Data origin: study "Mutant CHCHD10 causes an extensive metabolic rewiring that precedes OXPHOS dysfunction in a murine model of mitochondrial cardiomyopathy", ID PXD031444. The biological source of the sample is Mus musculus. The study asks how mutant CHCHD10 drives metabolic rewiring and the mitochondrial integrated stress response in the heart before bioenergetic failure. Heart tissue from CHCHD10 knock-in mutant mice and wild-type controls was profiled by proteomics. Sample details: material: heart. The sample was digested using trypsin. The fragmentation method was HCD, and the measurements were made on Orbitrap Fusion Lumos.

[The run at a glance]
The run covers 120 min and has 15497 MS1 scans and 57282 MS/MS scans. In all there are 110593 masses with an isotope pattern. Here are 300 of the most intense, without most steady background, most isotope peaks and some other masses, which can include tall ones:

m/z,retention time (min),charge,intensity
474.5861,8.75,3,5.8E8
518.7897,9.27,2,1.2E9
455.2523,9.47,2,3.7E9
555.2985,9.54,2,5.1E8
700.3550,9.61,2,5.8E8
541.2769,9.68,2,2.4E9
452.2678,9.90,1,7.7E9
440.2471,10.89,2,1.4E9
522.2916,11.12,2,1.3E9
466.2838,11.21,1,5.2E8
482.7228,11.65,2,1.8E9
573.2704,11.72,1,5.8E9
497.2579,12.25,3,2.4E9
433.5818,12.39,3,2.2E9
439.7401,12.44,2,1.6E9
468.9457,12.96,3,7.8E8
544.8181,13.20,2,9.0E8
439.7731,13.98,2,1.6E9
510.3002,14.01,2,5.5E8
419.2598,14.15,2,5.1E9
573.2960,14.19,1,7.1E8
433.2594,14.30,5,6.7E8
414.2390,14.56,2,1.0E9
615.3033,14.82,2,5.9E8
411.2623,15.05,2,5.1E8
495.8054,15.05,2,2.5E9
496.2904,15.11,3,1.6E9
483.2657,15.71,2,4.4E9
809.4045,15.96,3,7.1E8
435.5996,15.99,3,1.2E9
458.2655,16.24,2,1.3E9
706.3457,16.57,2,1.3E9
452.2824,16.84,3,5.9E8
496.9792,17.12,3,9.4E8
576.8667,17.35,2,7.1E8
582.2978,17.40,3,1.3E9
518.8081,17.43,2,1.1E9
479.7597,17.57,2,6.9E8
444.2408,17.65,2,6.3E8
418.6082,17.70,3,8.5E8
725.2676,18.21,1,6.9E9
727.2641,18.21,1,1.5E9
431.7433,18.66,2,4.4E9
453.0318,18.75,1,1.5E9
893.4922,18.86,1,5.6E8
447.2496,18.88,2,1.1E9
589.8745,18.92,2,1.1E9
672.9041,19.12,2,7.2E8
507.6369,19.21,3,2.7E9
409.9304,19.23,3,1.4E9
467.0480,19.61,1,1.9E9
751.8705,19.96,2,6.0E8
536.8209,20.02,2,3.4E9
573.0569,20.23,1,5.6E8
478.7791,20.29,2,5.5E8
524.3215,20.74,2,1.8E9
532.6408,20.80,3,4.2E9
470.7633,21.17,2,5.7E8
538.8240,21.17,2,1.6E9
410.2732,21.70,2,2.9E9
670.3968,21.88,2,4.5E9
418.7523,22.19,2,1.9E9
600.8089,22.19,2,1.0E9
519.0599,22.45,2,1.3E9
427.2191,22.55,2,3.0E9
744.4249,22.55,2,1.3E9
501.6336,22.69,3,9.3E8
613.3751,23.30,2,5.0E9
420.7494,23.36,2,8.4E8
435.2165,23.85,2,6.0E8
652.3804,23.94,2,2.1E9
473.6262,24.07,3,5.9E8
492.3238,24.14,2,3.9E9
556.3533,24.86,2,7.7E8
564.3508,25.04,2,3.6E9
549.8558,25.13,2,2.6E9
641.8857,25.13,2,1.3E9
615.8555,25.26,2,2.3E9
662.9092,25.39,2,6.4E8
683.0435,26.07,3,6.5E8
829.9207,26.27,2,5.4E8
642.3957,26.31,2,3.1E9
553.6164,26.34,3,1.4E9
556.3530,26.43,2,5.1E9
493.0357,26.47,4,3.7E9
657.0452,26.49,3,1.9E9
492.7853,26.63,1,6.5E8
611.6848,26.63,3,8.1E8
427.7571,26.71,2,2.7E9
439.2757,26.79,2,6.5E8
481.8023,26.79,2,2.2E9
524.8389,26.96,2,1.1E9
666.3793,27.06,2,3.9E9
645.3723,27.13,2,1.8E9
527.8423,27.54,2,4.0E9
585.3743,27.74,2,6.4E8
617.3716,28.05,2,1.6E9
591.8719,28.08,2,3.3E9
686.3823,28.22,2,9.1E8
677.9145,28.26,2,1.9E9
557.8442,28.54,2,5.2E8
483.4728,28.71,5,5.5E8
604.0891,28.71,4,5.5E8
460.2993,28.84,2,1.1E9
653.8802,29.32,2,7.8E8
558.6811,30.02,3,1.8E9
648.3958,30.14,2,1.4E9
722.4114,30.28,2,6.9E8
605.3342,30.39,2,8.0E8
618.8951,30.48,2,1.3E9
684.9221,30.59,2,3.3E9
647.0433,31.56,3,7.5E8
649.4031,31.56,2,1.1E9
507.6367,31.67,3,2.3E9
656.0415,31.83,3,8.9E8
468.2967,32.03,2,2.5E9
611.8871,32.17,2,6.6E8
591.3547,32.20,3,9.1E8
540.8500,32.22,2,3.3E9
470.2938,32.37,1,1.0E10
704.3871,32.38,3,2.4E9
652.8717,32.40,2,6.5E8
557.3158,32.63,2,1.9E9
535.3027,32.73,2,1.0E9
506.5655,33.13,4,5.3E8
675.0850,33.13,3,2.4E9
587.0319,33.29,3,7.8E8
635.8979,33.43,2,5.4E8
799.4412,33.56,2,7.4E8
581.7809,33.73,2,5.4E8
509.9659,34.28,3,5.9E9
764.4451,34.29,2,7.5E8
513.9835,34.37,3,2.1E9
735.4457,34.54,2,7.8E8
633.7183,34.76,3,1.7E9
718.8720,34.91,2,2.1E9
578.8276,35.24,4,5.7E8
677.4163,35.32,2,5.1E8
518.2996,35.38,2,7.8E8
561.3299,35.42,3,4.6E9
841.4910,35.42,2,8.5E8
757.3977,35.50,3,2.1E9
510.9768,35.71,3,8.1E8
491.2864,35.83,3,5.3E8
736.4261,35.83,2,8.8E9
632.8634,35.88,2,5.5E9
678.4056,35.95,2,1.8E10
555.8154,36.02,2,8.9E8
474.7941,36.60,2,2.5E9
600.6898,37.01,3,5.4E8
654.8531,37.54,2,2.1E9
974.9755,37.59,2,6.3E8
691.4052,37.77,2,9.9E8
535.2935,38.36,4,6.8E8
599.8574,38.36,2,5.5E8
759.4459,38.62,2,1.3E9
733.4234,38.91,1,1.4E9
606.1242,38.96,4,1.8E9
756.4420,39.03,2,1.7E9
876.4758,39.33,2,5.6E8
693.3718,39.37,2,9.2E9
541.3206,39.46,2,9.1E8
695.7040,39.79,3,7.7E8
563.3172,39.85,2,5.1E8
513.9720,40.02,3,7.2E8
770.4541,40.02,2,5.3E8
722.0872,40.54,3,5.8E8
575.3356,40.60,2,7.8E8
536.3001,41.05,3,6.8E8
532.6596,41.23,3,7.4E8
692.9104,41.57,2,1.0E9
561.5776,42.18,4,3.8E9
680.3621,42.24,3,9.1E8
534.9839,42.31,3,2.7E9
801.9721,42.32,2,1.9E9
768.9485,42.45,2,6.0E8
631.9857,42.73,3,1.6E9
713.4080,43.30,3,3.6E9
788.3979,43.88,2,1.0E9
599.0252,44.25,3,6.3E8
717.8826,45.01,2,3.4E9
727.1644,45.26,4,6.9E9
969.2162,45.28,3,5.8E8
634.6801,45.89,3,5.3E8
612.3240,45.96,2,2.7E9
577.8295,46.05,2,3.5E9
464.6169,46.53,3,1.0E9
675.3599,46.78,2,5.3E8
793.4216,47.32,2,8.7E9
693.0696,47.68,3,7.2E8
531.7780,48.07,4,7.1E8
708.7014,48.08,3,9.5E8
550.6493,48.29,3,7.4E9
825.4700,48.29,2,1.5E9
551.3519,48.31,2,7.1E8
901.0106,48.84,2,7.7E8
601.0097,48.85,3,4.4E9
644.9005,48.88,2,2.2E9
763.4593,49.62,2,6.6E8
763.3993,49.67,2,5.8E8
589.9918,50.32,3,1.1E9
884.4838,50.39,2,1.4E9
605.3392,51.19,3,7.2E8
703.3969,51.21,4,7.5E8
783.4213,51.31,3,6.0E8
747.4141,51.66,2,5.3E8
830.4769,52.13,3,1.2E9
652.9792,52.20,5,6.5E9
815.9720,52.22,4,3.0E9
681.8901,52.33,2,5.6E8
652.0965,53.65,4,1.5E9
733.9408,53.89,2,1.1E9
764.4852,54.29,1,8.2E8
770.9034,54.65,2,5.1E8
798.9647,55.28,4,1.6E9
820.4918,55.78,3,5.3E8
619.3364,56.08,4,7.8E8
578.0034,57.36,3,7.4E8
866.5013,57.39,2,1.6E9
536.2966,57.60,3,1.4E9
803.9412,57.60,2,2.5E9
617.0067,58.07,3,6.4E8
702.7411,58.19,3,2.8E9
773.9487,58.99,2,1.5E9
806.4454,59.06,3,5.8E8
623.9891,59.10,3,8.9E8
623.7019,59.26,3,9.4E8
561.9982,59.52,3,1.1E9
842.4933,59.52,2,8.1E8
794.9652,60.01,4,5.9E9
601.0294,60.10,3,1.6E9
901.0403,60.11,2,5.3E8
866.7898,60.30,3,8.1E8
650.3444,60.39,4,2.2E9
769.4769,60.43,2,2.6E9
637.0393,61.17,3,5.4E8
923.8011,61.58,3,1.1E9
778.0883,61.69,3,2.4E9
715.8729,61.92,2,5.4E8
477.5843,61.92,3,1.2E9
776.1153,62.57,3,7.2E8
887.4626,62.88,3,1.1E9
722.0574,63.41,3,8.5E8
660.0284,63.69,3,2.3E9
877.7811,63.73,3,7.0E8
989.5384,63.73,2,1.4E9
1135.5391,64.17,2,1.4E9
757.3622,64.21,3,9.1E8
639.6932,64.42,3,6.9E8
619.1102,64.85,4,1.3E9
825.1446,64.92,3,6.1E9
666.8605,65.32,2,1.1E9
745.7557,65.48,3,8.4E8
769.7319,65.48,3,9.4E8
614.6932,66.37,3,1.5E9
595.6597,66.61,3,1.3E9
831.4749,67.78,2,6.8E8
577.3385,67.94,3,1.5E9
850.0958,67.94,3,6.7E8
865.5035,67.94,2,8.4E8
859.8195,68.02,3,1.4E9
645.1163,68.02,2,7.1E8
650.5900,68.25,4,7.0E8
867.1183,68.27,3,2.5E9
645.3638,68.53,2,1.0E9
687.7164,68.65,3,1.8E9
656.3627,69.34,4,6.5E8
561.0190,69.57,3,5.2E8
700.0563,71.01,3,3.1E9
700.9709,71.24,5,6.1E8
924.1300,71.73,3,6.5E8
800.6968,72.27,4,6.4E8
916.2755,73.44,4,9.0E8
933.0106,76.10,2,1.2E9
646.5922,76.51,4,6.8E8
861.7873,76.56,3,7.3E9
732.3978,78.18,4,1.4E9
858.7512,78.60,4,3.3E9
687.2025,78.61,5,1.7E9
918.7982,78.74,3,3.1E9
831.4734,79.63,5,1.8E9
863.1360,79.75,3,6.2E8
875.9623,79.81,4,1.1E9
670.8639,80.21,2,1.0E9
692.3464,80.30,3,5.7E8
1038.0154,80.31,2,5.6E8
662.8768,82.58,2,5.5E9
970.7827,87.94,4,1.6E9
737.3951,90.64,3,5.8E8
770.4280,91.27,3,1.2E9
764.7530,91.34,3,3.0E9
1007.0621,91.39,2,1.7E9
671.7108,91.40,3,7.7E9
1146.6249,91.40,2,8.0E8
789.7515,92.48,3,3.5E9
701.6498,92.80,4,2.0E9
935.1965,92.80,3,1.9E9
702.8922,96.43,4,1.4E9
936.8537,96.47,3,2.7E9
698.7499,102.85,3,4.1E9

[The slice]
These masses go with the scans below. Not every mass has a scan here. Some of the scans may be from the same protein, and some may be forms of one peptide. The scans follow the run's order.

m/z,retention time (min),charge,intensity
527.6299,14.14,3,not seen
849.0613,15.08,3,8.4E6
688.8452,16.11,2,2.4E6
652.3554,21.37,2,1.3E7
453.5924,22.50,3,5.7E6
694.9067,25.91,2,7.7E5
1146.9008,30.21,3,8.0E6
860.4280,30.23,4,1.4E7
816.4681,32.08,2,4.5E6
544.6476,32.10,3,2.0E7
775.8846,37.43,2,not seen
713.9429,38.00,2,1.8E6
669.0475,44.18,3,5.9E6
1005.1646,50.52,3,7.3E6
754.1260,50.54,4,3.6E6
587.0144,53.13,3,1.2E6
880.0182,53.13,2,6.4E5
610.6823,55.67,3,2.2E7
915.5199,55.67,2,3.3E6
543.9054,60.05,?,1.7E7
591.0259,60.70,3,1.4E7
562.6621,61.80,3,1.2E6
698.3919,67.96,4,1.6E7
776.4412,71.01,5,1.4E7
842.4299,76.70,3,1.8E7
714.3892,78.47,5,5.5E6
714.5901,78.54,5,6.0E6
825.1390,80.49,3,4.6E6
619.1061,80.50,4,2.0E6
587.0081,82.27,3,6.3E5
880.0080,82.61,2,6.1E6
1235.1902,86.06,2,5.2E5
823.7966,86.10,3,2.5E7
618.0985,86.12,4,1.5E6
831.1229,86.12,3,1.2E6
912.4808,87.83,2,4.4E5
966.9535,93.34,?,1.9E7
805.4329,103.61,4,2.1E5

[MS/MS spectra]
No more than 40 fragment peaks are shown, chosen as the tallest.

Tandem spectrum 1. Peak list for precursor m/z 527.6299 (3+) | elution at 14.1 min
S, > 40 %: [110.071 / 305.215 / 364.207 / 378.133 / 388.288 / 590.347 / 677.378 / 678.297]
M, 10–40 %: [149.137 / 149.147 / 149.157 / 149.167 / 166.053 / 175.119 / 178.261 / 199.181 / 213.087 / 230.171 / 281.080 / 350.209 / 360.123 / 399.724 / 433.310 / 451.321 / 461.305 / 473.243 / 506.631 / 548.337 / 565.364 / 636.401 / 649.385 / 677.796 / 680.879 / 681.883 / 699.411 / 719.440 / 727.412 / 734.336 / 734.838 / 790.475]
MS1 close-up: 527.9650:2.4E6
First choice: [TMTpro]-GVEHAM[Oxidation]ANK[TMTpro] (0.99)
Source protein: Thrombospondin-1 (Thbs1, P35441)
Assignments: 451.321 = y1; 565.364 = y2; 636.401 = y3; 461.305 = b2; 590.347 = b3; 727.412 = b4; 364.207 = b4^2; 399.724 = b5^2; 473.243 = b6^2; 548.337 = y2-NH3; 719.440 = y4-CH4SO; 790.475 = y5-CH4SO; 433.310 = a2; 699.411 = a4; 110.071 = Imm-H; 305.215 = whole tag

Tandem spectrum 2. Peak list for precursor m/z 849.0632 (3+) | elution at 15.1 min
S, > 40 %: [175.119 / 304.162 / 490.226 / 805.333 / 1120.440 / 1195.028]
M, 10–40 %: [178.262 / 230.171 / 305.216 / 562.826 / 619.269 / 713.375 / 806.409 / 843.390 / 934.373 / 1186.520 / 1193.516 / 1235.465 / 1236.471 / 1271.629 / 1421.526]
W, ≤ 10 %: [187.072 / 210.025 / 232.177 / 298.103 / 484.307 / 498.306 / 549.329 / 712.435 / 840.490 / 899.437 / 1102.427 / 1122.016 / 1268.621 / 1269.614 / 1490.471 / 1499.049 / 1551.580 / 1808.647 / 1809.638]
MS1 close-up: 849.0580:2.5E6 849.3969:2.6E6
First choice: [TMTpro]-K[TMTpro]EEEGEDGEEGEEGEER (0.99)
Source protein: SH3 domain-binding glutamic acid-rich protein (Sh3bgr, Q9WUZ7)
Assignments: 175.119 = y1; 304.162 = y2; 490.226 = y4; 619.269 = y5; 805.333 = y7; 934.373 = y8; 1120.440 = y10; 1235.465 = y11; 1421.526 = y13; 1808.647 = y16; 498.306 = b3^2; 562.826 = b4^2; 713.375 = b7^2; 806.409 = b9^2; 899.437 = b11^2; 1102.427 = y10-H2O; 843.390 = parent-NH3^3; 187.072 = internal EG; 305.216 = whole tag; 1236.471 = y11 13C; 1809.638 = y16 13C

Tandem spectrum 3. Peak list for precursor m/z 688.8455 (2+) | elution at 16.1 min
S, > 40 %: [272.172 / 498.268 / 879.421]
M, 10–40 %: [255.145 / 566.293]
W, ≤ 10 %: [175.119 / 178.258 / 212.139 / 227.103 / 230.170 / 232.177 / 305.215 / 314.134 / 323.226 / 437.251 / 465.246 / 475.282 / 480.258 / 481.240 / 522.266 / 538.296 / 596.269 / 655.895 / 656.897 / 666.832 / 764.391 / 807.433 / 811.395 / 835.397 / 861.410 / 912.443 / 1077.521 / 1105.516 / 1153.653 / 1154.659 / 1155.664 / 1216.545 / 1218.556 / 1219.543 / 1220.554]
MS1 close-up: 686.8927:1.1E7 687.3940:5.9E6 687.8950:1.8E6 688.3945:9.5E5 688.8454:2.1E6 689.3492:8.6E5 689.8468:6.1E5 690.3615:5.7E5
First choice: [TMTpro]-C[Carbamidomethyl]TPTDPEPR (0.99)
Source protein: Alpha-1-syntrophin (Snta1, Q61234)
Assignments: 175.119 = y1; 272.172 = y2; 498.268 = y4; 811.395 = y7; 912.443 = y8; 465.246 = b1; 566.293 = b2; 764.391 = b4; 879.421 = b5; 1105.516 = b7; 255.145 = y2-NH3; 480.258 = y4-H2O; 481.240 = y4-NH3; 596.269 = y5-NH3; 861.410 = b5-H2O; 437.251 = a1; 538.296 = a2; 1077.521 = a7; 227.103 = internal PE; 314.134 = internal PTD; 305.215 = whole tag

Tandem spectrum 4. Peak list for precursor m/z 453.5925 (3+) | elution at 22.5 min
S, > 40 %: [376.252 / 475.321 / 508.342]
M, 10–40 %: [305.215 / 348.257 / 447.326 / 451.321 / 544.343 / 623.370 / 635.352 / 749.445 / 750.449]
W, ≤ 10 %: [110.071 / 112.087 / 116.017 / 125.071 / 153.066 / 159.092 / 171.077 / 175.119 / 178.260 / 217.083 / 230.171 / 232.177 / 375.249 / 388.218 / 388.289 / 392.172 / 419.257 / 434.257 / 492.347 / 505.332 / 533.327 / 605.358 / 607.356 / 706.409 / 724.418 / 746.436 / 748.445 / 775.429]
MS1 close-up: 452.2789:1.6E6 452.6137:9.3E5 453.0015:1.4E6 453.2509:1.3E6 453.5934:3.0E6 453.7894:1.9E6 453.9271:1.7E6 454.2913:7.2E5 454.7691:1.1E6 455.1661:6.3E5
First choice: [TMTpro]-AVC[Carbamidomethyl]TDGK[TMTpro] (0.99)
Source protein: Coenzyme Q-binding protein COQ10 homolog B, mitochondrial (Coq10a, E9Q3H6)
Assignments: 451.321 = y1; 508.342 = y2; 623.370 = y3; 724.418 = y4; 376.252 = b1; 475.321 = b2; 635.352 = b3; 605.358 = y3-H2O; 706.409 = y4-H2O; 348.257 = a1; 447.326 = a2; 607.356 = a3; 217.083 = internal TD; 305.215 = whole tag

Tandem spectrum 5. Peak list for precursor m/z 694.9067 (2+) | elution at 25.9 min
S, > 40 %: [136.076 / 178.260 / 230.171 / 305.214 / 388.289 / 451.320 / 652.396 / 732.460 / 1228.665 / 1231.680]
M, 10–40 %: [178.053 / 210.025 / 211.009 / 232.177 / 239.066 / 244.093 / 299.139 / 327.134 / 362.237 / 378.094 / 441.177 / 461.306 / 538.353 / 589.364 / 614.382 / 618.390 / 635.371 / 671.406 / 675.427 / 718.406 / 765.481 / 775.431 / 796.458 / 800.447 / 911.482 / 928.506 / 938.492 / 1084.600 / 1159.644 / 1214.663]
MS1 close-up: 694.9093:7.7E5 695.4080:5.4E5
First choice: [TMTpro]-GVQEGYK[TMTpro] (0.99)
Source protein: Bifunctional phosphoribosylaminoimidazole carboxylase/phosphoribosylaminoimidazole succinocarboxamide synthetase (Paics, Q9DCL9)
Assignments: 451.320 = y1; 614.382 = y2; 671.406 = y3; 800.447 = y4; 928.506 = y5; 362.237 = b1; 461.306 = b2; 589.364 = b3; 718.406 = b4; 775.431 = b5; 938.492 = b6; 911.482 = y5-NH3; 136.076 = Imm-Y; 305.214 = whole tag

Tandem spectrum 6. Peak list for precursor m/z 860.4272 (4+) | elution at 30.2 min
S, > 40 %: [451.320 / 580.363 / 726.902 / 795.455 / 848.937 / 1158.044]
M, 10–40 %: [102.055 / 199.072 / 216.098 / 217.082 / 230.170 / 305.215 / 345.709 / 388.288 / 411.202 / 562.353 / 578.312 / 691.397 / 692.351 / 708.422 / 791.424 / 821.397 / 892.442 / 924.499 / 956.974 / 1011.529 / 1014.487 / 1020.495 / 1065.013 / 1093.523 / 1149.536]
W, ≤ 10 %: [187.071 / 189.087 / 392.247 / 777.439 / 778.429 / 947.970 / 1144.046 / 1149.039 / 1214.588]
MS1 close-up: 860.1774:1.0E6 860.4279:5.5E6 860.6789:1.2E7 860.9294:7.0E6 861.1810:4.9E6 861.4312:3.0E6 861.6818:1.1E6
First choice: [TMTpro]-SGENEAQK[TMTpro]EDSEDTGELSESQEK[TMTpro] (0.99)
Source protein: SH3 domain-binding glutamic acid-rich protein (Sh3bgr, Q9WUZ7)
Assignments: 451.320 = y1; 580.363 = y2; 708.422 = y3; 795.455 = y4; 924.499 = y5; 1011.529 = y6; 392.247 = b1; 578.312 = b3; 692.351 = b4; 821.397 = b5; 892.442 = b6; 1020.495 = b7; 726.902 = b8^2; 791.424 = b9^2; 848.937 = b10^2; 956.974 = b12^2; 1014.487 = b13^2; 1065.013 = b14^2; 1093.523 = b15^2; 1158.044 = b16^2; 1214.588 = b17^2; 562.353 = y2-H2O; 691.397 = y3-NH3; 345.709 = y3-H2O^2; 777.439 = y4-H2O; 778.429 = y4-NH3; 947.970 = b12-H2O^2; 1149.039 = b16-H2O^2; 1149.536 = b16-NH3^2; 187.071 = internal GE; 189.087 = internal SE-CO; 199.072 = internal SE-H2O; 216.098 = internal SQ; 217.082 = internal SE; 102.055 = Imm-E; 305.215 = whole tag

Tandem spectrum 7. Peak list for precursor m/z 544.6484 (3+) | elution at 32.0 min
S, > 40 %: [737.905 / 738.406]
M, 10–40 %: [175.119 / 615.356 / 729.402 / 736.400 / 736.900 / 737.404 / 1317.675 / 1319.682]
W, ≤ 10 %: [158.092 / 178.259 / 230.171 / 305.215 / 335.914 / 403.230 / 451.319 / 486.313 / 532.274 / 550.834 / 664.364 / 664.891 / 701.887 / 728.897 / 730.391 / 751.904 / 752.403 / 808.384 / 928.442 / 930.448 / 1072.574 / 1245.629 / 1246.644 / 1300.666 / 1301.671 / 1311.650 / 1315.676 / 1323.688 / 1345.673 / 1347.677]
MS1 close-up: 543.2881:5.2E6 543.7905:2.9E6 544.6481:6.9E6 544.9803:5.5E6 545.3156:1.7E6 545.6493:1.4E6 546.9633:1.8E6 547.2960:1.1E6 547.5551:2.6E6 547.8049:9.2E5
First choice: [TMTpro]-SK[TMTpro]FEEVER (0.99)
Source protein: Glucosidase 2 subunit beta (Prkcsh, O08795)
Assignments: 175.119 = y1; 403.230 = y3; 532.274 = y4; 808.384 = y6; 486.313 = b3^2; 550.834 = b4^2; 615.356 = b5^2; 664.891 = b6^2; 158.092 = y1-NH3; 305.215 = whole tag

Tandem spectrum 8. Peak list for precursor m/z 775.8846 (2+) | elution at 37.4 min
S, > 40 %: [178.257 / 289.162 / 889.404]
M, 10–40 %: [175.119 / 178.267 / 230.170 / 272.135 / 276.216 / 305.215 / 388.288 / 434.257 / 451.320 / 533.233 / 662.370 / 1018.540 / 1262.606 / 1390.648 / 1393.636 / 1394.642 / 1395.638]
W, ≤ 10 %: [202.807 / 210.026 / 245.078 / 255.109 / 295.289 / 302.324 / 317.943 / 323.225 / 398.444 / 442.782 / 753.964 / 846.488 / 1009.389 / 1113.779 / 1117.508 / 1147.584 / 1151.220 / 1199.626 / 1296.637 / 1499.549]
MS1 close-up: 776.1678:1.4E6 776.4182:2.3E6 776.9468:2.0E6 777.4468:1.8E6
First choice: [TMTpro]-ELDIAGDEDNR (0.99)
Source protein: SH3 domain-binding glutamic acid-rich protein (Sh3bgr, Q9WUZ7)
Assignments: 175.119 = y1; 289.162 = y2; 533.233 = y4; 889.404 = y8; 1117.508 = y10; 434.257 = b1; 662.370 = b3; 846.488 = b5; 1018.540 = b7; 1147.584 = b8; 1262.606 = b9; 272.135 = y2-NH3; 245.078 = internal DE; 305.215 = whole tag

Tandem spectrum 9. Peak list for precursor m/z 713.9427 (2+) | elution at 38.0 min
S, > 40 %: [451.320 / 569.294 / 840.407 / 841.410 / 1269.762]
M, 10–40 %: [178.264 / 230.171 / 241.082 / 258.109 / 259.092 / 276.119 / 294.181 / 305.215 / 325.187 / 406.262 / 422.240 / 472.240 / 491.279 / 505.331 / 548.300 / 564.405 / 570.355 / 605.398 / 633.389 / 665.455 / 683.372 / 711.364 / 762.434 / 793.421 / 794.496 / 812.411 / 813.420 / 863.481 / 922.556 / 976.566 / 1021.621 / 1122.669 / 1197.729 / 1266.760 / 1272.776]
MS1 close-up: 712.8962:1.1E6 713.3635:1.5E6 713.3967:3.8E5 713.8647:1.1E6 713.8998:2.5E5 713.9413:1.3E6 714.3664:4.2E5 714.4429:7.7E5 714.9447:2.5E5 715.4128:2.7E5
First choice: [TMTpro]-TVQETLK[TMTpro] (0.99)
Source protein: WASH complex subunit 5 (Washc5, Q8C2E7)
Assignments: 451.320 = y1; 564.405 = y2; 665.455 = y3; 794.496 = y4; 922.556 = y5; 1021.621 = y6; 406.262 = b1; 505.331 = b2; 633.389 = b3; 762.434 = b4; 863.481 = b5; 976.566 = b6; 605.398 = a3; 472.240 = internal QETL; 305.215 = whole tag

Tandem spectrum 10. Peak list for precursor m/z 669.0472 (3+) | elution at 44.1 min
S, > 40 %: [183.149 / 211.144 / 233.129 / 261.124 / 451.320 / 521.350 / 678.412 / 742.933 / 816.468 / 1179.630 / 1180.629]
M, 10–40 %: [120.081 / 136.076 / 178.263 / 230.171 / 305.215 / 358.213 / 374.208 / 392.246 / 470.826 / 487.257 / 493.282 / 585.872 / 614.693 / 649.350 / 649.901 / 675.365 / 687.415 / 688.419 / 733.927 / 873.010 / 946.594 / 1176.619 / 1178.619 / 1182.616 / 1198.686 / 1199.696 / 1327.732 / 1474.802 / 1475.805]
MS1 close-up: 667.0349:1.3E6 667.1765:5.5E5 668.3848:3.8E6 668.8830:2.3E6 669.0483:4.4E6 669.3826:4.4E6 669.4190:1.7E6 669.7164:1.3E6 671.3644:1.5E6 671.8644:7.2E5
First choice: YPLFEGQETGK[TMTpro]K[TMTpro] (0.99)
Source protein: Glycine--tRNA ligase (Gars1, Q9CZD3)
Assignments: 451.320 = y1; 470.826 = y3^2; 521.350 = y4^2; 585.872 = y5^2; 649.901 = y6^2; 678.412 = y7^2; 742.933 = y8^2; 816.468 = y9^2; 873.010 = y10^2; 614.693 = y11^3; 261.124 = b2; 374.208 = b3; 733.927 = y8-H2O^2; 233.129 = a2; 183.149 = internal PL-CO; 211.144 = internal PL; 358.213 = internal PLF; 487.257 = internal PLFE; 120.081 = Imm-F; 136.076 = Imm-Y; 305.215 = whole tag

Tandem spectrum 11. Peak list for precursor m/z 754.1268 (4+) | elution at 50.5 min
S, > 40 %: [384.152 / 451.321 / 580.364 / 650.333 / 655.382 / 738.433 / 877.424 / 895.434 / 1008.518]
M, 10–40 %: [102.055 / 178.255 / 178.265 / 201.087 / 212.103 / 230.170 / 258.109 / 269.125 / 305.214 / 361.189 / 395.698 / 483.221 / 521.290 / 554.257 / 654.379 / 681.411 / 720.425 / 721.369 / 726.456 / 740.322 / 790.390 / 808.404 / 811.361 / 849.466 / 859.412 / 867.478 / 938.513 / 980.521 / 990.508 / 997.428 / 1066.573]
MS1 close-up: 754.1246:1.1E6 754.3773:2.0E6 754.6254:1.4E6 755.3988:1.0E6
First choice: [TMTpro]-SEEASSLPNGDVAGEAEGAAEGTEK[TMTpro] (0.99)
Source protein: SH3 domain-binding glutamic acid-rich protein (Sh3bgr, Q9WUZ7)
Assignments: 451.321 = y1; 580.364 = y2; 681.411 = y3; 738.433 = y4; 867.478 = y5; 938.513 = y6; 1066.573 = y8; 521.290 = b2; 650.333 = b3; 721.369 = b4; 808.404 = b5; 895.434 = b6; 1008.518 = b7; 720.425 = y4-H2O; 849.466 = y5-H2O; 790.390 = b5-H2O; 877.424 = b6-H2O; 990.508 = b7-H2O; 980.521 = a7; 201.087 = internal EA; 212.103 = internal PN; 258.109 = internal AGE; 269.125 = internal PNG; 384.152 = internal PNGD; 483.221 = internal PNGDV; 554.257 = internal PNGDVA; 102.055 = Imm-E; 305.214 = whole tag

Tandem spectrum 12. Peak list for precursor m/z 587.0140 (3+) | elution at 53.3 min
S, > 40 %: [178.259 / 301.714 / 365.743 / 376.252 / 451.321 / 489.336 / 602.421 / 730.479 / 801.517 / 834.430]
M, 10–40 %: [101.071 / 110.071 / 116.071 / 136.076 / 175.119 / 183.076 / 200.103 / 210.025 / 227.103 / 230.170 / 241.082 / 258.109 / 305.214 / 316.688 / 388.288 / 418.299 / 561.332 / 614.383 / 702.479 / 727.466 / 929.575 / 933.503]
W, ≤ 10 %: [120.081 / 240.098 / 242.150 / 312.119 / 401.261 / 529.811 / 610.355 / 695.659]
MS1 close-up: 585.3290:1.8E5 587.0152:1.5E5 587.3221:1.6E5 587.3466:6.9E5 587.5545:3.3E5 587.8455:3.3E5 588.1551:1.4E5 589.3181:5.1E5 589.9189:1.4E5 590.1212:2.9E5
First choice: [TMTpro]-AQGASDVVLYK[TMTpro] (0.99)
Source protein: Phenylalanine--tRNA ligase beta subunit (Farsb, Q9WUA2)
Assignments: 451.321 = y1; 614.383 = y2; 727.466 = y3; 376.252 = b1; 561.332 = b3; 834.430 = b6; 933.503 = b7; 101.071 = Imm-Q; 136.076 = Imm-Y; 305.214 = whole tag
Apparently also in the isolation window: [TMTpro]-ALLQAQEP/2 at m/z 587.34, with 116.071 = y1; 489.336 = b2; 602.421 = b3; 730.479 = b4; 801.517 = b5; 929.575 = b6

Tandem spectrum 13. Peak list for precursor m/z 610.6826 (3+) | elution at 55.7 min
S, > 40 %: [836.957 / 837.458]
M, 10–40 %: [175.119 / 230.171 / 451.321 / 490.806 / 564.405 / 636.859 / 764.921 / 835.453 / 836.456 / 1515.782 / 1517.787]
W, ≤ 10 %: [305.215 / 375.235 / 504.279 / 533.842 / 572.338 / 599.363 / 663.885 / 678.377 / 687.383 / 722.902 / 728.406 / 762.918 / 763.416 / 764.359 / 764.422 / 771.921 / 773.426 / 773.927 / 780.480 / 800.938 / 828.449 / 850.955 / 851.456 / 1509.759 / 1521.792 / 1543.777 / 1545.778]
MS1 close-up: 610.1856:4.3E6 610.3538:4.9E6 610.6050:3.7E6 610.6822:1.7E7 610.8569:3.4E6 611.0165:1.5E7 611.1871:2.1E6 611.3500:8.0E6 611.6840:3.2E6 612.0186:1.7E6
First choice: [TMTpro]-SLK[TMTpro]EMEESIR (0.99)
Source protein: Glucosidase 2 subunit beta (Prkcsh, O08795)
Assignments: 175.119 = y1; 375.235 = y3; 504.279 = y4; 764.359 = y6; 533.842 = b4^2; 599.363 = b5^2; 663.885 = b6^2; 728.406 = b7^2; 771.921 = b8^2; 762.918 = b8-H2O^2; 305.215 = whole tag; 763.416 = b8-H2O^2 13C

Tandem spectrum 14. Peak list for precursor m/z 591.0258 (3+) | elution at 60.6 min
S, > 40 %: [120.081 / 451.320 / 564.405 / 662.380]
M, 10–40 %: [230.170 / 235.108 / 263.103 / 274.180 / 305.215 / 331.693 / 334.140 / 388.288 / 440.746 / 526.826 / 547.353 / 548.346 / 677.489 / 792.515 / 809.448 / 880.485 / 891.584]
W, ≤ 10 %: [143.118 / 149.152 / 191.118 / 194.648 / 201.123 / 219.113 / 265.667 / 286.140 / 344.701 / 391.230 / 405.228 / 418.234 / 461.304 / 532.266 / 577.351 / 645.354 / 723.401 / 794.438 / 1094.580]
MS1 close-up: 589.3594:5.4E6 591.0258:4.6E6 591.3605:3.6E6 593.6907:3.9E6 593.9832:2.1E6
First choice: NK[TMTpro]DFAVDIIK[TMTpro] (0.99)
Source protein: Inorganic pyrophosphatase (Ppa1, Q9D819)
Assignments: 451.320 = y1; 564.405 = y2; 677.489 = y3; 792.515 = y4; 891.584 = y5; 547.353 = b2; 274.180 = b2^2; 662.380 = b3; 331.693 = b3^2; 809.448 = b4; 405.228 = b4^2; 880.485 = b5; 440.746 = b5^2; 1094.580 = b7; 265.667 = b2-NH3^2; 645.354 = b3-NH3; 191.118 = internal FA-CO; 219.113 = internal FA; 235.108 = internal DF-CO; 263.103 = internal DF; 286.140 = internal AVD; 334.140 = internal DFA; 120.081 = Imm-F; 305.215 = whole tag

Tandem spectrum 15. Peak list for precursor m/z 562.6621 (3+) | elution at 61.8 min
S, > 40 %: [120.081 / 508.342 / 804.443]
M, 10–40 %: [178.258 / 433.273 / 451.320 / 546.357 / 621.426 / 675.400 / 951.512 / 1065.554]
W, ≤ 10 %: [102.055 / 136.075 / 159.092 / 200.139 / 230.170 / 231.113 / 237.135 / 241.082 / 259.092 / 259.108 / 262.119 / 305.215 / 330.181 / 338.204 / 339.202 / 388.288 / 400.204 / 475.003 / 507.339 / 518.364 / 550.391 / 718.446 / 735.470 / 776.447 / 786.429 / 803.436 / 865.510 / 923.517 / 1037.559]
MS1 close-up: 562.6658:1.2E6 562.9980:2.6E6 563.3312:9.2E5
First choice: [TMTpro]-QIEEFNIGK[TMTpro] (0.99)
Source protein: Small ribosomal subunit protein uS9m (Mrps9, Q9D7N3)
Assignments: 451.320 = y1; 508.342 = y2; 621.426 = y3; 735.470 = y4; 433.273 = b1; 546.357 = b2; 675.400 = b3; 804.443 = b4; 951.512 = b5; 1065.554 = b6; 718.446 = y4-NH3; 865.510 = y5-NH3; 786.429 = b4-H2O; 518.364 = a2; 776.447 = a4; 923.517 = a5; 1037.559 = a6; 241.082 = internal EE-H2O; 259.092 = internal EE; 262.119 = internal FN; 102.055 = Imm-E; 120.081 = Imm-F; 305.215 = whole tag

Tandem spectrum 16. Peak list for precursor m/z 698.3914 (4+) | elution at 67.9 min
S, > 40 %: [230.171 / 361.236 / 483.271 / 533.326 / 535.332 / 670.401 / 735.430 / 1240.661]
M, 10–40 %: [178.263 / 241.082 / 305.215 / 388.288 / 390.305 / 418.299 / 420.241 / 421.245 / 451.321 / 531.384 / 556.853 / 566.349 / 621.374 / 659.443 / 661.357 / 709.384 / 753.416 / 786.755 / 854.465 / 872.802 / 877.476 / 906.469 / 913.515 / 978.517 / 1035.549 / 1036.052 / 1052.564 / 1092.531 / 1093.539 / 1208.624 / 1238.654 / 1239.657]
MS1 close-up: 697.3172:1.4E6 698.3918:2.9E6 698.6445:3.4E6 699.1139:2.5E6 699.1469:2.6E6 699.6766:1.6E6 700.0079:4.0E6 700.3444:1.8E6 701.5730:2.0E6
First choice: [TMTpro]-IDFK[TMTpro]ELDIAGDEDNRK[TMTpro] (0.99)
Source protein: SH3 domain-binding glutamic acid-rich protein (Sh3bgr, Q9WUZ7)
Assignments: 451.321 = y1; 361.236 = y3^2; 483.271 = y5^2; 1208.624 = y8; 661.357 = y9^2; 753.416 = y14^3; 418.299 = b1; 533.326 = b2; 556.853 = b4^2; 621.374 = b5^2; 735.430 = b7^2; 913.515 = b11^2; 1035.549 = b13^2; 390.305 = a1; 305.215 = whole tag; 1036.052 = b13^2 13C

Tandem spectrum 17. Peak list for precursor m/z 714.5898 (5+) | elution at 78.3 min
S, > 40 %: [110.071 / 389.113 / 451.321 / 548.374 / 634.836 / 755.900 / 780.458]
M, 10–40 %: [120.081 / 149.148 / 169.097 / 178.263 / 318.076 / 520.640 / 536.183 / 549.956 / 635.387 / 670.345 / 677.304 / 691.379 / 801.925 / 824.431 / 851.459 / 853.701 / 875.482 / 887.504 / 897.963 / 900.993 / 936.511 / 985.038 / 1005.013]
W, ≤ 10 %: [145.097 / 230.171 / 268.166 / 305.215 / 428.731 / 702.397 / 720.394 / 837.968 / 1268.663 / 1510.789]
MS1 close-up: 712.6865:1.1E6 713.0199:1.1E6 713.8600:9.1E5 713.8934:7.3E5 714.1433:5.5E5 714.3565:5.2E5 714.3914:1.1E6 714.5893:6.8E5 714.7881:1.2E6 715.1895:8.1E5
First choice: [TMTpro]-VREFTMAEIEHFVDPTEK[TMTpro]DHPK[TMTpro] as its M+1 isotope (0.90)
Source protein: Glycine--tRNA ligase (Gars1, Q9CZD3)
Assignments: 451.321 = y1; 548.374 = y2; 780.458 = y8^2; 520.640 = y8^3; 837.968 = y9^2; 887.504 = y10^2; 1268.663 = b8; 634.836 = b8^2; 691.379 = b9^2; 1510.789 = b10; 755.900 = b10^2; 824.431 = b11^2; 549.956 = b11^3; 897.963 = b12^2; 1005.013 = b14^2; 670.345 = b14^3; 875.482 = internal PTEK[TMTpro]D; 110.071 = Imm-H; 120.081 = Imm-F; 305.215 = whole tag

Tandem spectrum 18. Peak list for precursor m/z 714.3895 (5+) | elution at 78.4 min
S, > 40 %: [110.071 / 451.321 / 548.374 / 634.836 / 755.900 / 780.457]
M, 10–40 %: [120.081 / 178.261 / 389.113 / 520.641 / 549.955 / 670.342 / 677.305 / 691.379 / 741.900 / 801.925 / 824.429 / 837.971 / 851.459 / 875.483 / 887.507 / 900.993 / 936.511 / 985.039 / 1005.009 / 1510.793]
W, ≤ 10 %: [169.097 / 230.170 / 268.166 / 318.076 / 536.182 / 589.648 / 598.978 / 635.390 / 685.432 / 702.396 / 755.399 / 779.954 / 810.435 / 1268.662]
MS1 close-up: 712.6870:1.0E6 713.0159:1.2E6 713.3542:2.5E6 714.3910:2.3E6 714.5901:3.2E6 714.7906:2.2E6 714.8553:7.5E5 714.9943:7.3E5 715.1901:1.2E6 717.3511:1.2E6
First choice: [TMTpro]-VREFTMAEIEHFVDPTEK[TMTpro]DHPK[TMTpro] (0.99)
Source protein: Glycine--tRNA ligase (Gars1, Q9CZD3)
Assignments: 451.321 = y1; 548.374 = y2; 685.432 = y3; 780.457 = y8^2; 520.641 = y8^3; 837.971 = y9^2; 887.507 = y10^2; 810.435 = y15^3; 1268.662 = b8; 634.836 = b8^2; 691.379 = b9^2; 1510.793 = b10; 755.900 = b10^2; 824.429 = b11^2; 549.955 = b11^3; 598.978 = b12^3; 1005.009 = b14^2; 670.342 = b14^3; 875.483 = internal PTEK[TMTpro]D; 110.071 = Imm-H; 120.081 = Imm-F

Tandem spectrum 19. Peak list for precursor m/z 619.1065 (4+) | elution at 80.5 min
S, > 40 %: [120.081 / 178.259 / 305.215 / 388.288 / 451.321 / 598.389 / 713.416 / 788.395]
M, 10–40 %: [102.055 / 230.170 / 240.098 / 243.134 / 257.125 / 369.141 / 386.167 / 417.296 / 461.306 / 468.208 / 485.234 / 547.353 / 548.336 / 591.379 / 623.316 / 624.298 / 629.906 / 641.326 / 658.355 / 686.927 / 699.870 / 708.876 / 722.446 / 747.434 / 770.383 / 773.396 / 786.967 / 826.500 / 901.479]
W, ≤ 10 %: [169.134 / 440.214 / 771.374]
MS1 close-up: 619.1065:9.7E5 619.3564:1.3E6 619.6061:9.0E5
First choice: QQEVVGFLEANK[TMTpro]IDFK[TMTpro] (0.99)
Source protein: SH3 domain-binding glutamic acid-rich protein (Sh3bgr, Q9WUZ7)
Assignments: 451.321 = y1; 598.389 = y2; 713.416 = y3; 826.500 = y4; 629.906 = y5^2; 686.927 = y6^2; 722.446 = y7^2; 786.967 = y8^2; 257.125 = b2; 386.167 = b3; 485.234 = b4; 641.326 = b6; 788.395 = b7; 901.479 = b8; 240.098 = b2-NH3; 369.141 = b3-NH3; 468.208 = b4-NH3; 623.316 = b6-H2O; 624.298 = b6-NH3; 770.383 = b7-H2O; 771.374 = b7-NH3; 243.134 = internal LE; 547.353 = internal NK[TMTpro]; 747.434 = internal EANK[TMTpro]; 102.055 = Imm-E; 120.081 = Imm-F; 305.215 = whole tag

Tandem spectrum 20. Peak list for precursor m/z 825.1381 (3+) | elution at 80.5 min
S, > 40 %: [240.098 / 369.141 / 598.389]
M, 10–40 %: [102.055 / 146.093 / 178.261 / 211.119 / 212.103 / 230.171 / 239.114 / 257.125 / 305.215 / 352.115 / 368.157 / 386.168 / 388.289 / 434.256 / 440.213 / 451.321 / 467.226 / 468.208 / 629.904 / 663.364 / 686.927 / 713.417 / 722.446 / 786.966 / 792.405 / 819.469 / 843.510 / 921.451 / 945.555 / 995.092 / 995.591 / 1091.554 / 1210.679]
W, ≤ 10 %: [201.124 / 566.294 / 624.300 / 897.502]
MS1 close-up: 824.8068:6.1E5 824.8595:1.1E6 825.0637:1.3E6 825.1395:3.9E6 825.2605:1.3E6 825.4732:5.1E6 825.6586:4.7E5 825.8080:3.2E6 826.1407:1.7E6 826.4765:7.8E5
Same neutral mass as scan 19, in a different charge state and at about the same time. Recurring here: scan 19's b3, y1, y2, y3, y5^2, y6^2, y7^2 and y8^2.
First choice: QQEVVGFLEANK[TMTpro]IDFK[TMTpro] (0.99)
Source protein: SH3 domain-binding glutamic acid-rich protein (Sh3bgr, Q9WUZ7)
Assignments: 451.321 = y1; 598.389 = y2; 713.417 = y3; 629.904 = y5^2; 686.927 = y6^2; 722.446 = y7^2; 786.966 = y8^2; 843.510 = y9^2; 945.555 = y11^2; 995.092 = y12^2; 257.125 = b2; 386.168 = b3; 239.114 = b2-H2O; 240.098 = b2-NH3; 368.157 = b3-H2O; 369.141 = b3-NH3; 467.226 = b4-H2O; 468.208 = b4-NH3; 566.294 = b5-H2O; 624.300 = b6-NH3; 819.469 = parent-NH3^3; 102.055 = Imm-E; 305.215 = whole tag; 995.591 = y12^2 13C

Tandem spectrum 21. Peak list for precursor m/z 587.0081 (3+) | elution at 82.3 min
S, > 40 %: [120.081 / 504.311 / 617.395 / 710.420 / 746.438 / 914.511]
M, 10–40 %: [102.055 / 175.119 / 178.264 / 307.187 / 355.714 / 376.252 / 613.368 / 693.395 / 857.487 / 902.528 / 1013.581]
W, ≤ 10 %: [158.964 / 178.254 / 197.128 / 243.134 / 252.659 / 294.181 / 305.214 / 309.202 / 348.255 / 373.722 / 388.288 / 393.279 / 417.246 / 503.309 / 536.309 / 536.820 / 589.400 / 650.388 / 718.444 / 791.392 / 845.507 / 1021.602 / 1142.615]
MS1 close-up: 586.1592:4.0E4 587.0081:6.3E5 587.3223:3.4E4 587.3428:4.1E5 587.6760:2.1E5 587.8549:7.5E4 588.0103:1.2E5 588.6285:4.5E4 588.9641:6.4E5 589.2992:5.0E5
First choice: [TMTpro]-AQLEVGFPPVLER (0.99)
Source protein: Coenzyme Q-binding protein COQ10 homolog B, mitochondrial (Coq10a, E9Q3H6)
Assignments: 175.119 = y1; 417.246 = y3; 613.368 = y5; 307.187 = y5^2; 710.420 = y6; 355.714 = y6^2; 857.487 = y7; 914.511 = y8; 1013.581 = y9; 1142.615 = y10; 376.252 = b1; 504.311 = b2; 617.395 = b3; 746.438 = b4; 845.507 = b5; 902.528 = b6; 693.395 = y6-NH3; 348.255 = a1; 589.400 = a3; 718.444 = a4; 197.128 = internal PV; 243.134 = internal LE; 294.181 = internal PPV; 536.309 = internal PPVLE; 102.055 = Imm-E; 120.081 = Imm-F; 305.214 = whole tag

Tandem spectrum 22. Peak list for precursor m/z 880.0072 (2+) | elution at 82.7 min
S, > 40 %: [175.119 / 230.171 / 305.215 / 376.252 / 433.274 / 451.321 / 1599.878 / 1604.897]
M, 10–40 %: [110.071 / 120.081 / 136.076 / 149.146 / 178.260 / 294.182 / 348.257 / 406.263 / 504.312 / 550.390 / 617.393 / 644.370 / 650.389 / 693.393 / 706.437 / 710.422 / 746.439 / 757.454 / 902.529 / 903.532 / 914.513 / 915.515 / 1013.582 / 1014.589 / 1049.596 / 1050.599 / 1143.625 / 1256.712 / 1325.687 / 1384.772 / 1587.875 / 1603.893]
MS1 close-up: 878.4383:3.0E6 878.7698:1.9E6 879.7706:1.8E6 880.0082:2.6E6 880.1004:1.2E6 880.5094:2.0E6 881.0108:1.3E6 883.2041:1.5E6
The same neutral mass as scan 21, in a different charge state and at about the same time. The peaks in common include that scan's b2, b3, b4, b6, y1, y6, y8 and y9.
First choice: [TMTpro]-AQLEVGFPPVLER (0.99)
Source protein: Coenzyme Q-binding protein COQ10 homolog B, mitochondrial (Coq10a, E9Q3H6)
Assignments: 175.119 = y1; 710.422 = y6; 914.513 = y8; 1013.582 = y9; 376.252 = b1; 504.312 = b2; 617.393 = b3; 746.439 = b4; 902.529 = b6; 1049.596 = b7; 693.393 = y6-NH3; 348.257 = a1; 294.182 = internal PPV; 120.081 = Imm-F; 305.215 = whole tag; 903.532 = b6 13C; 915.515 = y8 13C; 1050.599 = b7 13C

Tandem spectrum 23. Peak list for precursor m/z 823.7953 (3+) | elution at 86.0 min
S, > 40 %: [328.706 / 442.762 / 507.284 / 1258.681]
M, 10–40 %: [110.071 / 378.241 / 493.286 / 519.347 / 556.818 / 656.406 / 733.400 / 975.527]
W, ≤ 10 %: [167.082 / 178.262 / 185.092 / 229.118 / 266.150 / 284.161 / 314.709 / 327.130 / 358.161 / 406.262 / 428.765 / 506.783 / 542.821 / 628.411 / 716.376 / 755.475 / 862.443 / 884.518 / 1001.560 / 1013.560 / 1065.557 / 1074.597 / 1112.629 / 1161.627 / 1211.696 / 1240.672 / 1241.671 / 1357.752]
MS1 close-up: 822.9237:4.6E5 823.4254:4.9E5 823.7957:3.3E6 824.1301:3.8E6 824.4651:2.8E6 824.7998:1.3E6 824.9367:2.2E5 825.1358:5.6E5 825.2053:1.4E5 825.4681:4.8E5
First choice: [TMTpro]-TLHVEEVVPSVIEPSFGLGR (0.99)
Source protein: Glycine--tRNA ligase (Gars1, Q9CZD3)
Assignments: 733.400 = y7; 862.443 = y8; 975.527 = y9; 1074.597 = y10; 1161.627 = y11; 1258.681 = y12; 1357.752 = y13; 406.262 = b1; 519.347 = b2; 656.406 = b3; 328.706 = b3^2; 755.475 = b4; 378.241 = b4^2; 884.518 = b5; 442.762 = b5^2; 1013.560 = b6; 507.284 = b6^2; 1112.629 = b7; 556.818 = b7^2; 1211.696 = b8; 716.376 = y7-NH3; 1240.672 = y12-H2O; 628.411 = a3; 167.082 = internal PS-H2O; 185.092 = internal PS; 229.118 = internal VE; 266.150 = internal VPS-H2O; 284.161 = internal VPS; 358.161 = internal VEE; 110.071 = Imm-H; 1241.671 = y12-H2O 13C

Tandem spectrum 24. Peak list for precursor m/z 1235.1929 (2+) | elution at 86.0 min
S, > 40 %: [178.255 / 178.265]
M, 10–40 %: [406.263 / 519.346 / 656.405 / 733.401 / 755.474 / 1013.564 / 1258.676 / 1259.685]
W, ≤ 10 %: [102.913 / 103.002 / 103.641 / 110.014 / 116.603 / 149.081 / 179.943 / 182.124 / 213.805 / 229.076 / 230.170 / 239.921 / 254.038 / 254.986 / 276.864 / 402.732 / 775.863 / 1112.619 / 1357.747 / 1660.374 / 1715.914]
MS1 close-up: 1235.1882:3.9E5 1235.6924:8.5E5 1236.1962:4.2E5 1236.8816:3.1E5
Same neutral mass as scan 23, at another charge and at about the same time. Shared peaks include that scan's b2, b3, b4, b6, b7, y7, y12 and y13.
First choice: [TMTpro]-TLHVEEVVPSVIEPSFGLGR (0.90)
Source protein: Glycine--tRNA ligase (Gars1, Q9CZD3)
Assignments: 733.401 = y7; 1258.676 = y12; 1357.747 = y13; 406.263 = b1; 519.346 = b2; 656.405 = b3; 755.474 = b4; 1013.564 = b6; 1112.619 = b7; 1259.685 = y12 13C

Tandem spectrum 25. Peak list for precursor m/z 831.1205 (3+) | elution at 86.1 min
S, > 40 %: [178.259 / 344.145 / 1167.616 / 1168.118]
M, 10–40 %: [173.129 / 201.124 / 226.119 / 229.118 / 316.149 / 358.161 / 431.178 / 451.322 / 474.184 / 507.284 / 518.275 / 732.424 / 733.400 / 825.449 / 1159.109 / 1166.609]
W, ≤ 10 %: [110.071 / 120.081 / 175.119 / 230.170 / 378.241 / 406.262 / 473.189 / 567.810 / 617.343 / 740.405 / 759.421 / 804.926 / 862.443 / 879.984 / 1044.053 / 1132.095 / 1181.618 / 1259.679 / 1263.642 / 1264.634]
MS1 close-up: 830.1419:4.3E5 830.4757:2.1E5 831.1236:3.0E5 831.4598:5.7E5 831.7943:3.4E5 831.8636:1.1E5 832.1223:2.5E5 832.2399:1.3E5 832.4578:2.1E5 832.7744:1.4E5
First choice: [TMTpro]-TLHVEEVVPSVIEPSFGLGR with a sodium ion in place of a proton (+21.982 Da); the site is not settled (0.40) or something unlisted (0.60)
Source protein: Glycine--tRNA ligase (Gars1, Q9CZD3), if the peptide is right
Assignments: 175.119 = y1; 733.400 = y7; 862.443 = y8; 406.262 = b1; 378.241 = b4^2; 518.275 = b6^2; 567.810 = b7^2; 617.343 = b8^2; 879.984 = b13^2; 825.449 = parent-NH3^3; 110.071 = Imm-H; 120.081 = Imm-F

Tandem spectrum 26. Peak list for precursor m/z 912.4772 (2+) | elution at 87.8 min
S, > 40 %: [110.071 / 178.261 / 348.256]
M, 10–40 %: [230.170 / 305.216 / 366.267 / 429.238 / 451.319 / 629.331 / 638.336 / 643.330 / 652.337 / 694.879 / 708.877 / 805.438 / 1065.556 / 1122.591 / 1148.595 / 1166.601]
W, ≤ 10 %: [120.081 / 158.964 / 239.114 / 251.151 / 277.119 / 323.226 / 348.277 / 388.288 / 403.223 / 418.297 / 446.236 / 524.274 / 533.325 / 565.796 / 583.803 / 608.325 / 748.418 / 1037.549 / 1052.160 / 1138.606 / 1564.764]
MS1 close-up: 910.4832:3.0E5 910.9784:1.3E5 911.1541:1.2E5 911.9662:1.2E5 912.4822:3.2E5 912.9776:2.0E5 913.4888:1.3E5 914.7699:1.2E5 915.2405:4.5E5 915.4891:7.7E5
First choice: [TMTpro]-LDTNGPYTHLIEF (0.99)
Source protein: D-aminoacyl-tRNA deacylase 2 (Dtd2, Q8BHA3)
Assignments: 418.297 = b1; 533.325 = b2; 748.418 = b4; 805.438 = b5; 1065.556 = b7; 1166.601 = b8; 652.337 = b9^2; 708.877 = b10^2; 277.119 = y2-H2O; 1148.595 = b8-H2O; 643.330 = b9-H2O^2; 1138.606 = a8; 110.071 = Imm-H; 120.081 = Imm-F; 305.216 = whole tag

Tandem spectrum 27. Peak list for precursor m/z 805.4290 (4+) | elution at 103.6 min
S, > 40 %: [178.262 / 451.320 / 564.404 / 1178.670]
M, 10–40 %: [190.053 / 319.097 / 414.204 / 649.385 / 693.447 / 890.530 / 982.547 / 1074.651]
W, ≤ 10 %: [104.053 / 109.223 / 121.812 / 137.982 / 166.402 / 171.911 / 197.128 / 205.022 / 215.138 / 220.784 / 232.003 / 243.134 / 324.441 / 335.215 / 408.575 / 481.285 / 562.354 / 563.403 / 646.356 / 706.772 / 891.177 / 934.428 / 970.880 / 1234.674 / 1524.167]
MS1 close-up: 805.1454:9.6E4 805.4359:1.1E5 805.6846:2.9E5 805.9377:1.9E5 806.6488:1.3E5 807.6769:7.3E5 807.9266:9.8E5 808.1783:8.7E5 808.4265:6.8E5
First choice: TK[TMTpro]DLQAIC[Carbamidomethyl]GLSC[Carbamidomethyl]DELSSMVLELK[TMTpro] (0.90)
Source protein: Thrombospondin-1 (Thbs1, P35441)
Assignments: 451.320 = y1; 564.404 = y2; 693.447 = y3; 649.385 = b3; 890.530 = b5; 481.285 = b6^2; 1074.651 = b7; 1234.674 = b8; 646.356 = b9^2; 104.053 = Imm-M

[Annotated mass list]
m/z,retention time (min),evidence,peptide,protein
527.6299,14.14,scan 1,[TMTpro]-GVEHAM[Oxidation]ANK[TMTpro],Thbs1
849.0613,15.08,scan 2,[TMTpro]-K[TMTpro]EEEGEDGEEGEEGEER,Sh3bgr
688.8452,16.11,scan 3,[TMTpro]-C[Carbamidomethyl]TPTDPEPR,Snta1
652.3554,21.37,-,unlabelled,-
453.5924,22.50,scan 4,[TMTpro]-AVC[Carbamidomethyl]TDGK[TMTpro],Coq10a
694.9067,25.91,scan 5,[TMTpro]-GVQEGYK[TMTpro],Paics
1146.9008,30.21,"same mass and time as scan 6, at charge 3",[TMTpro]-SGENEAQK[TMTpro]EDSEDTGELSESQEK[TMTpro],Sh3bgr
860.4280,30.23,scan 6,[TMTpro]-SGENEAQK[TMTpro]EDSEDTGELSESQEK[TMTpro],Sh3bgr
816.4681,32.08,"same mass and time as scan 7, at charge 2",[TMTpro]-SK[TMTpro]FEEVER,Prkcsh
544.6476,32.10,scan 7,[TMTpro]-SK[TMTpro]FEEVER,Prkcsh
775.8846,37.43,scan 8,[TMTpro]-ELDIAGDEDNR,Sh3bgr
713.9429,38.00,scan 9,[TMTpro]-TVQETLK[TMTpro],Washc5
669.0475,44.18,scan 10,YPLFEGQETGK[TMTpro]K[TMTpro],Gars1
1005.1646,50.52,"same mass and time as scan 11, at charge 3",[TMTpro]-SEEASSLPNGDVAGEAEGAAEGTEK[TMTpro],Sh3bgr
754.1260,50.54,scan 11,[TMTpro]-SEEASSLPNGDVAGEAEGAAEGTEK[TMTpro],Sh3bgr
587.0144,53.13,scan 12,[TMTpro]-AQGASDVVLYK[TMTpro],Farsb
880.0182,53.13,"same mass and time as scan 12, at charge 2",[TMTpro]-AQGASDVVLYK[TMTpro],Farsb
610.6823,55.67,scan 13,[TMTpro]-SLK[TMTpro]EMEESIR,Prkcsh
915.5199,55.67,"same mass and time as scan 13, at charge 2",[TMTpro]-SLK[TMTpro]EMEESIR,Prkcsh
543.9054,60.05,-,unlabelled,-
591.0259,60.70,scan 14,NK[TMTpro]DFAVDIIK[TMTpro],Ppa1
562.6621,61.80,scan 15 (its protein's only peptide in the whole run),[TMTpro]-QIEEFNIGK[TMTpro],Mrps9 (rests on one peptide)
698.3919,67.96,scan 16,[TMTpro]-IDFK[TMTpro]ELDIAGDEDNRK[TMTpro],Sh3bgr
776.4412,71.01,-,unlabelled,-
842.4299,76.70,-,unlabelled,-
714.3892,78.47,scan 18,[TMTpro]-VREFTMAEIEHFVDPTEK[TMTpro]DHPK[TMTpro],Gars1
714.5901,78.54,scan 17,[TMTpro]-VREFTMAEIEHFVDPTEK[TMTpro]DHPK[TMTpro] as its M+1 isotope,Gars1
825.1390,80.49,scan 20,QQEVVGFLEANK[TMTpro]IDFK[TMTpro],Sh3bgr
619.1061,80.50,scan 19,QQEVVGFLEANK[TMTpro]IDFK[TMTpro],Sh3bgr
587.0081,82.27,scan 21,[TMTpro]-AQLEVGFPPVLER,Coq10a
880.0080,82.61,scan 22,[TMTpro]-AQLEVGFPPVLER,Coq10a
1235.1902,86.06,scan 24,[TMTpro]-TLHVEEVVPSVIEPSFGLGR,Gars1
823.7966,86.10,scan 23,[TMTpro]-TLHVEEVVPSVIEPSFGLGR,Gars1
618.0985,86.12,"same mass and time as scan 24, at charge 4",[TMTpro]-TLHVEEVVPSVIEPSFGLGR,Gars1
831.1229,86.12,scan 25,[TMTpro]-TLHVEEVVPSVIEPSFGLGR with a sodium ion in place of a proton (+21.982 Da) (unlocalised) (only a guess),"Gars1, if the peptide is right"
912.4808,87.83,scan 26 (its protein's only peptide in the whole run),[TMTpro]-LDTNGPYTHLIEF,Dtd2 (rests on one peptide)
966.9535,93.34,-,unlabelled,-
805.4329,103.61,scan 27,TK[TMTpro]DLQAIC[Carbamidomethyl]GLSC[Carbamidomethyl]DELSSMVLELK[TMTpro],Thbs1

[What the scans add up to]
- Scans 1 and 27: 2 peptides of Thrombospondin-1 (Thbs1, P35441). These scans cover residues 263-285 and 633-641 of its 1170 residues.
- Scans 2, 6, 8, 11, 16, 19 and 20: 6 peptides of SH3 domain-binding glutamic acid-rich protein (Sh3bgr, Q9WUZ7). These scans cover residues 20-47, 108-132 and 136-175 of its 214 residues.
- Scans 4, 21 and 22: 2 peptides of Coenzyme Q-binding protein COQ10 homolog B, mitochondrial (Coq10a, E9Q3H6). These scans cover residues 144-156 and 171-177 of its 259 residues.
- Scans 7 and 13: 2 peptides of Glucosidase 2 subunit beta (Prkcsh, O08795). These scans cover residues 368-385 of its 521 residues.
- Scans 10, 17, 18, 23 and 24: 3 peptides of Glycine--tRNA ligase (Gars1, Q9CZD3). These scans cover residues 333-354, 554-573 and 713-724 of its 729 residues. Scan 25 may belong here too.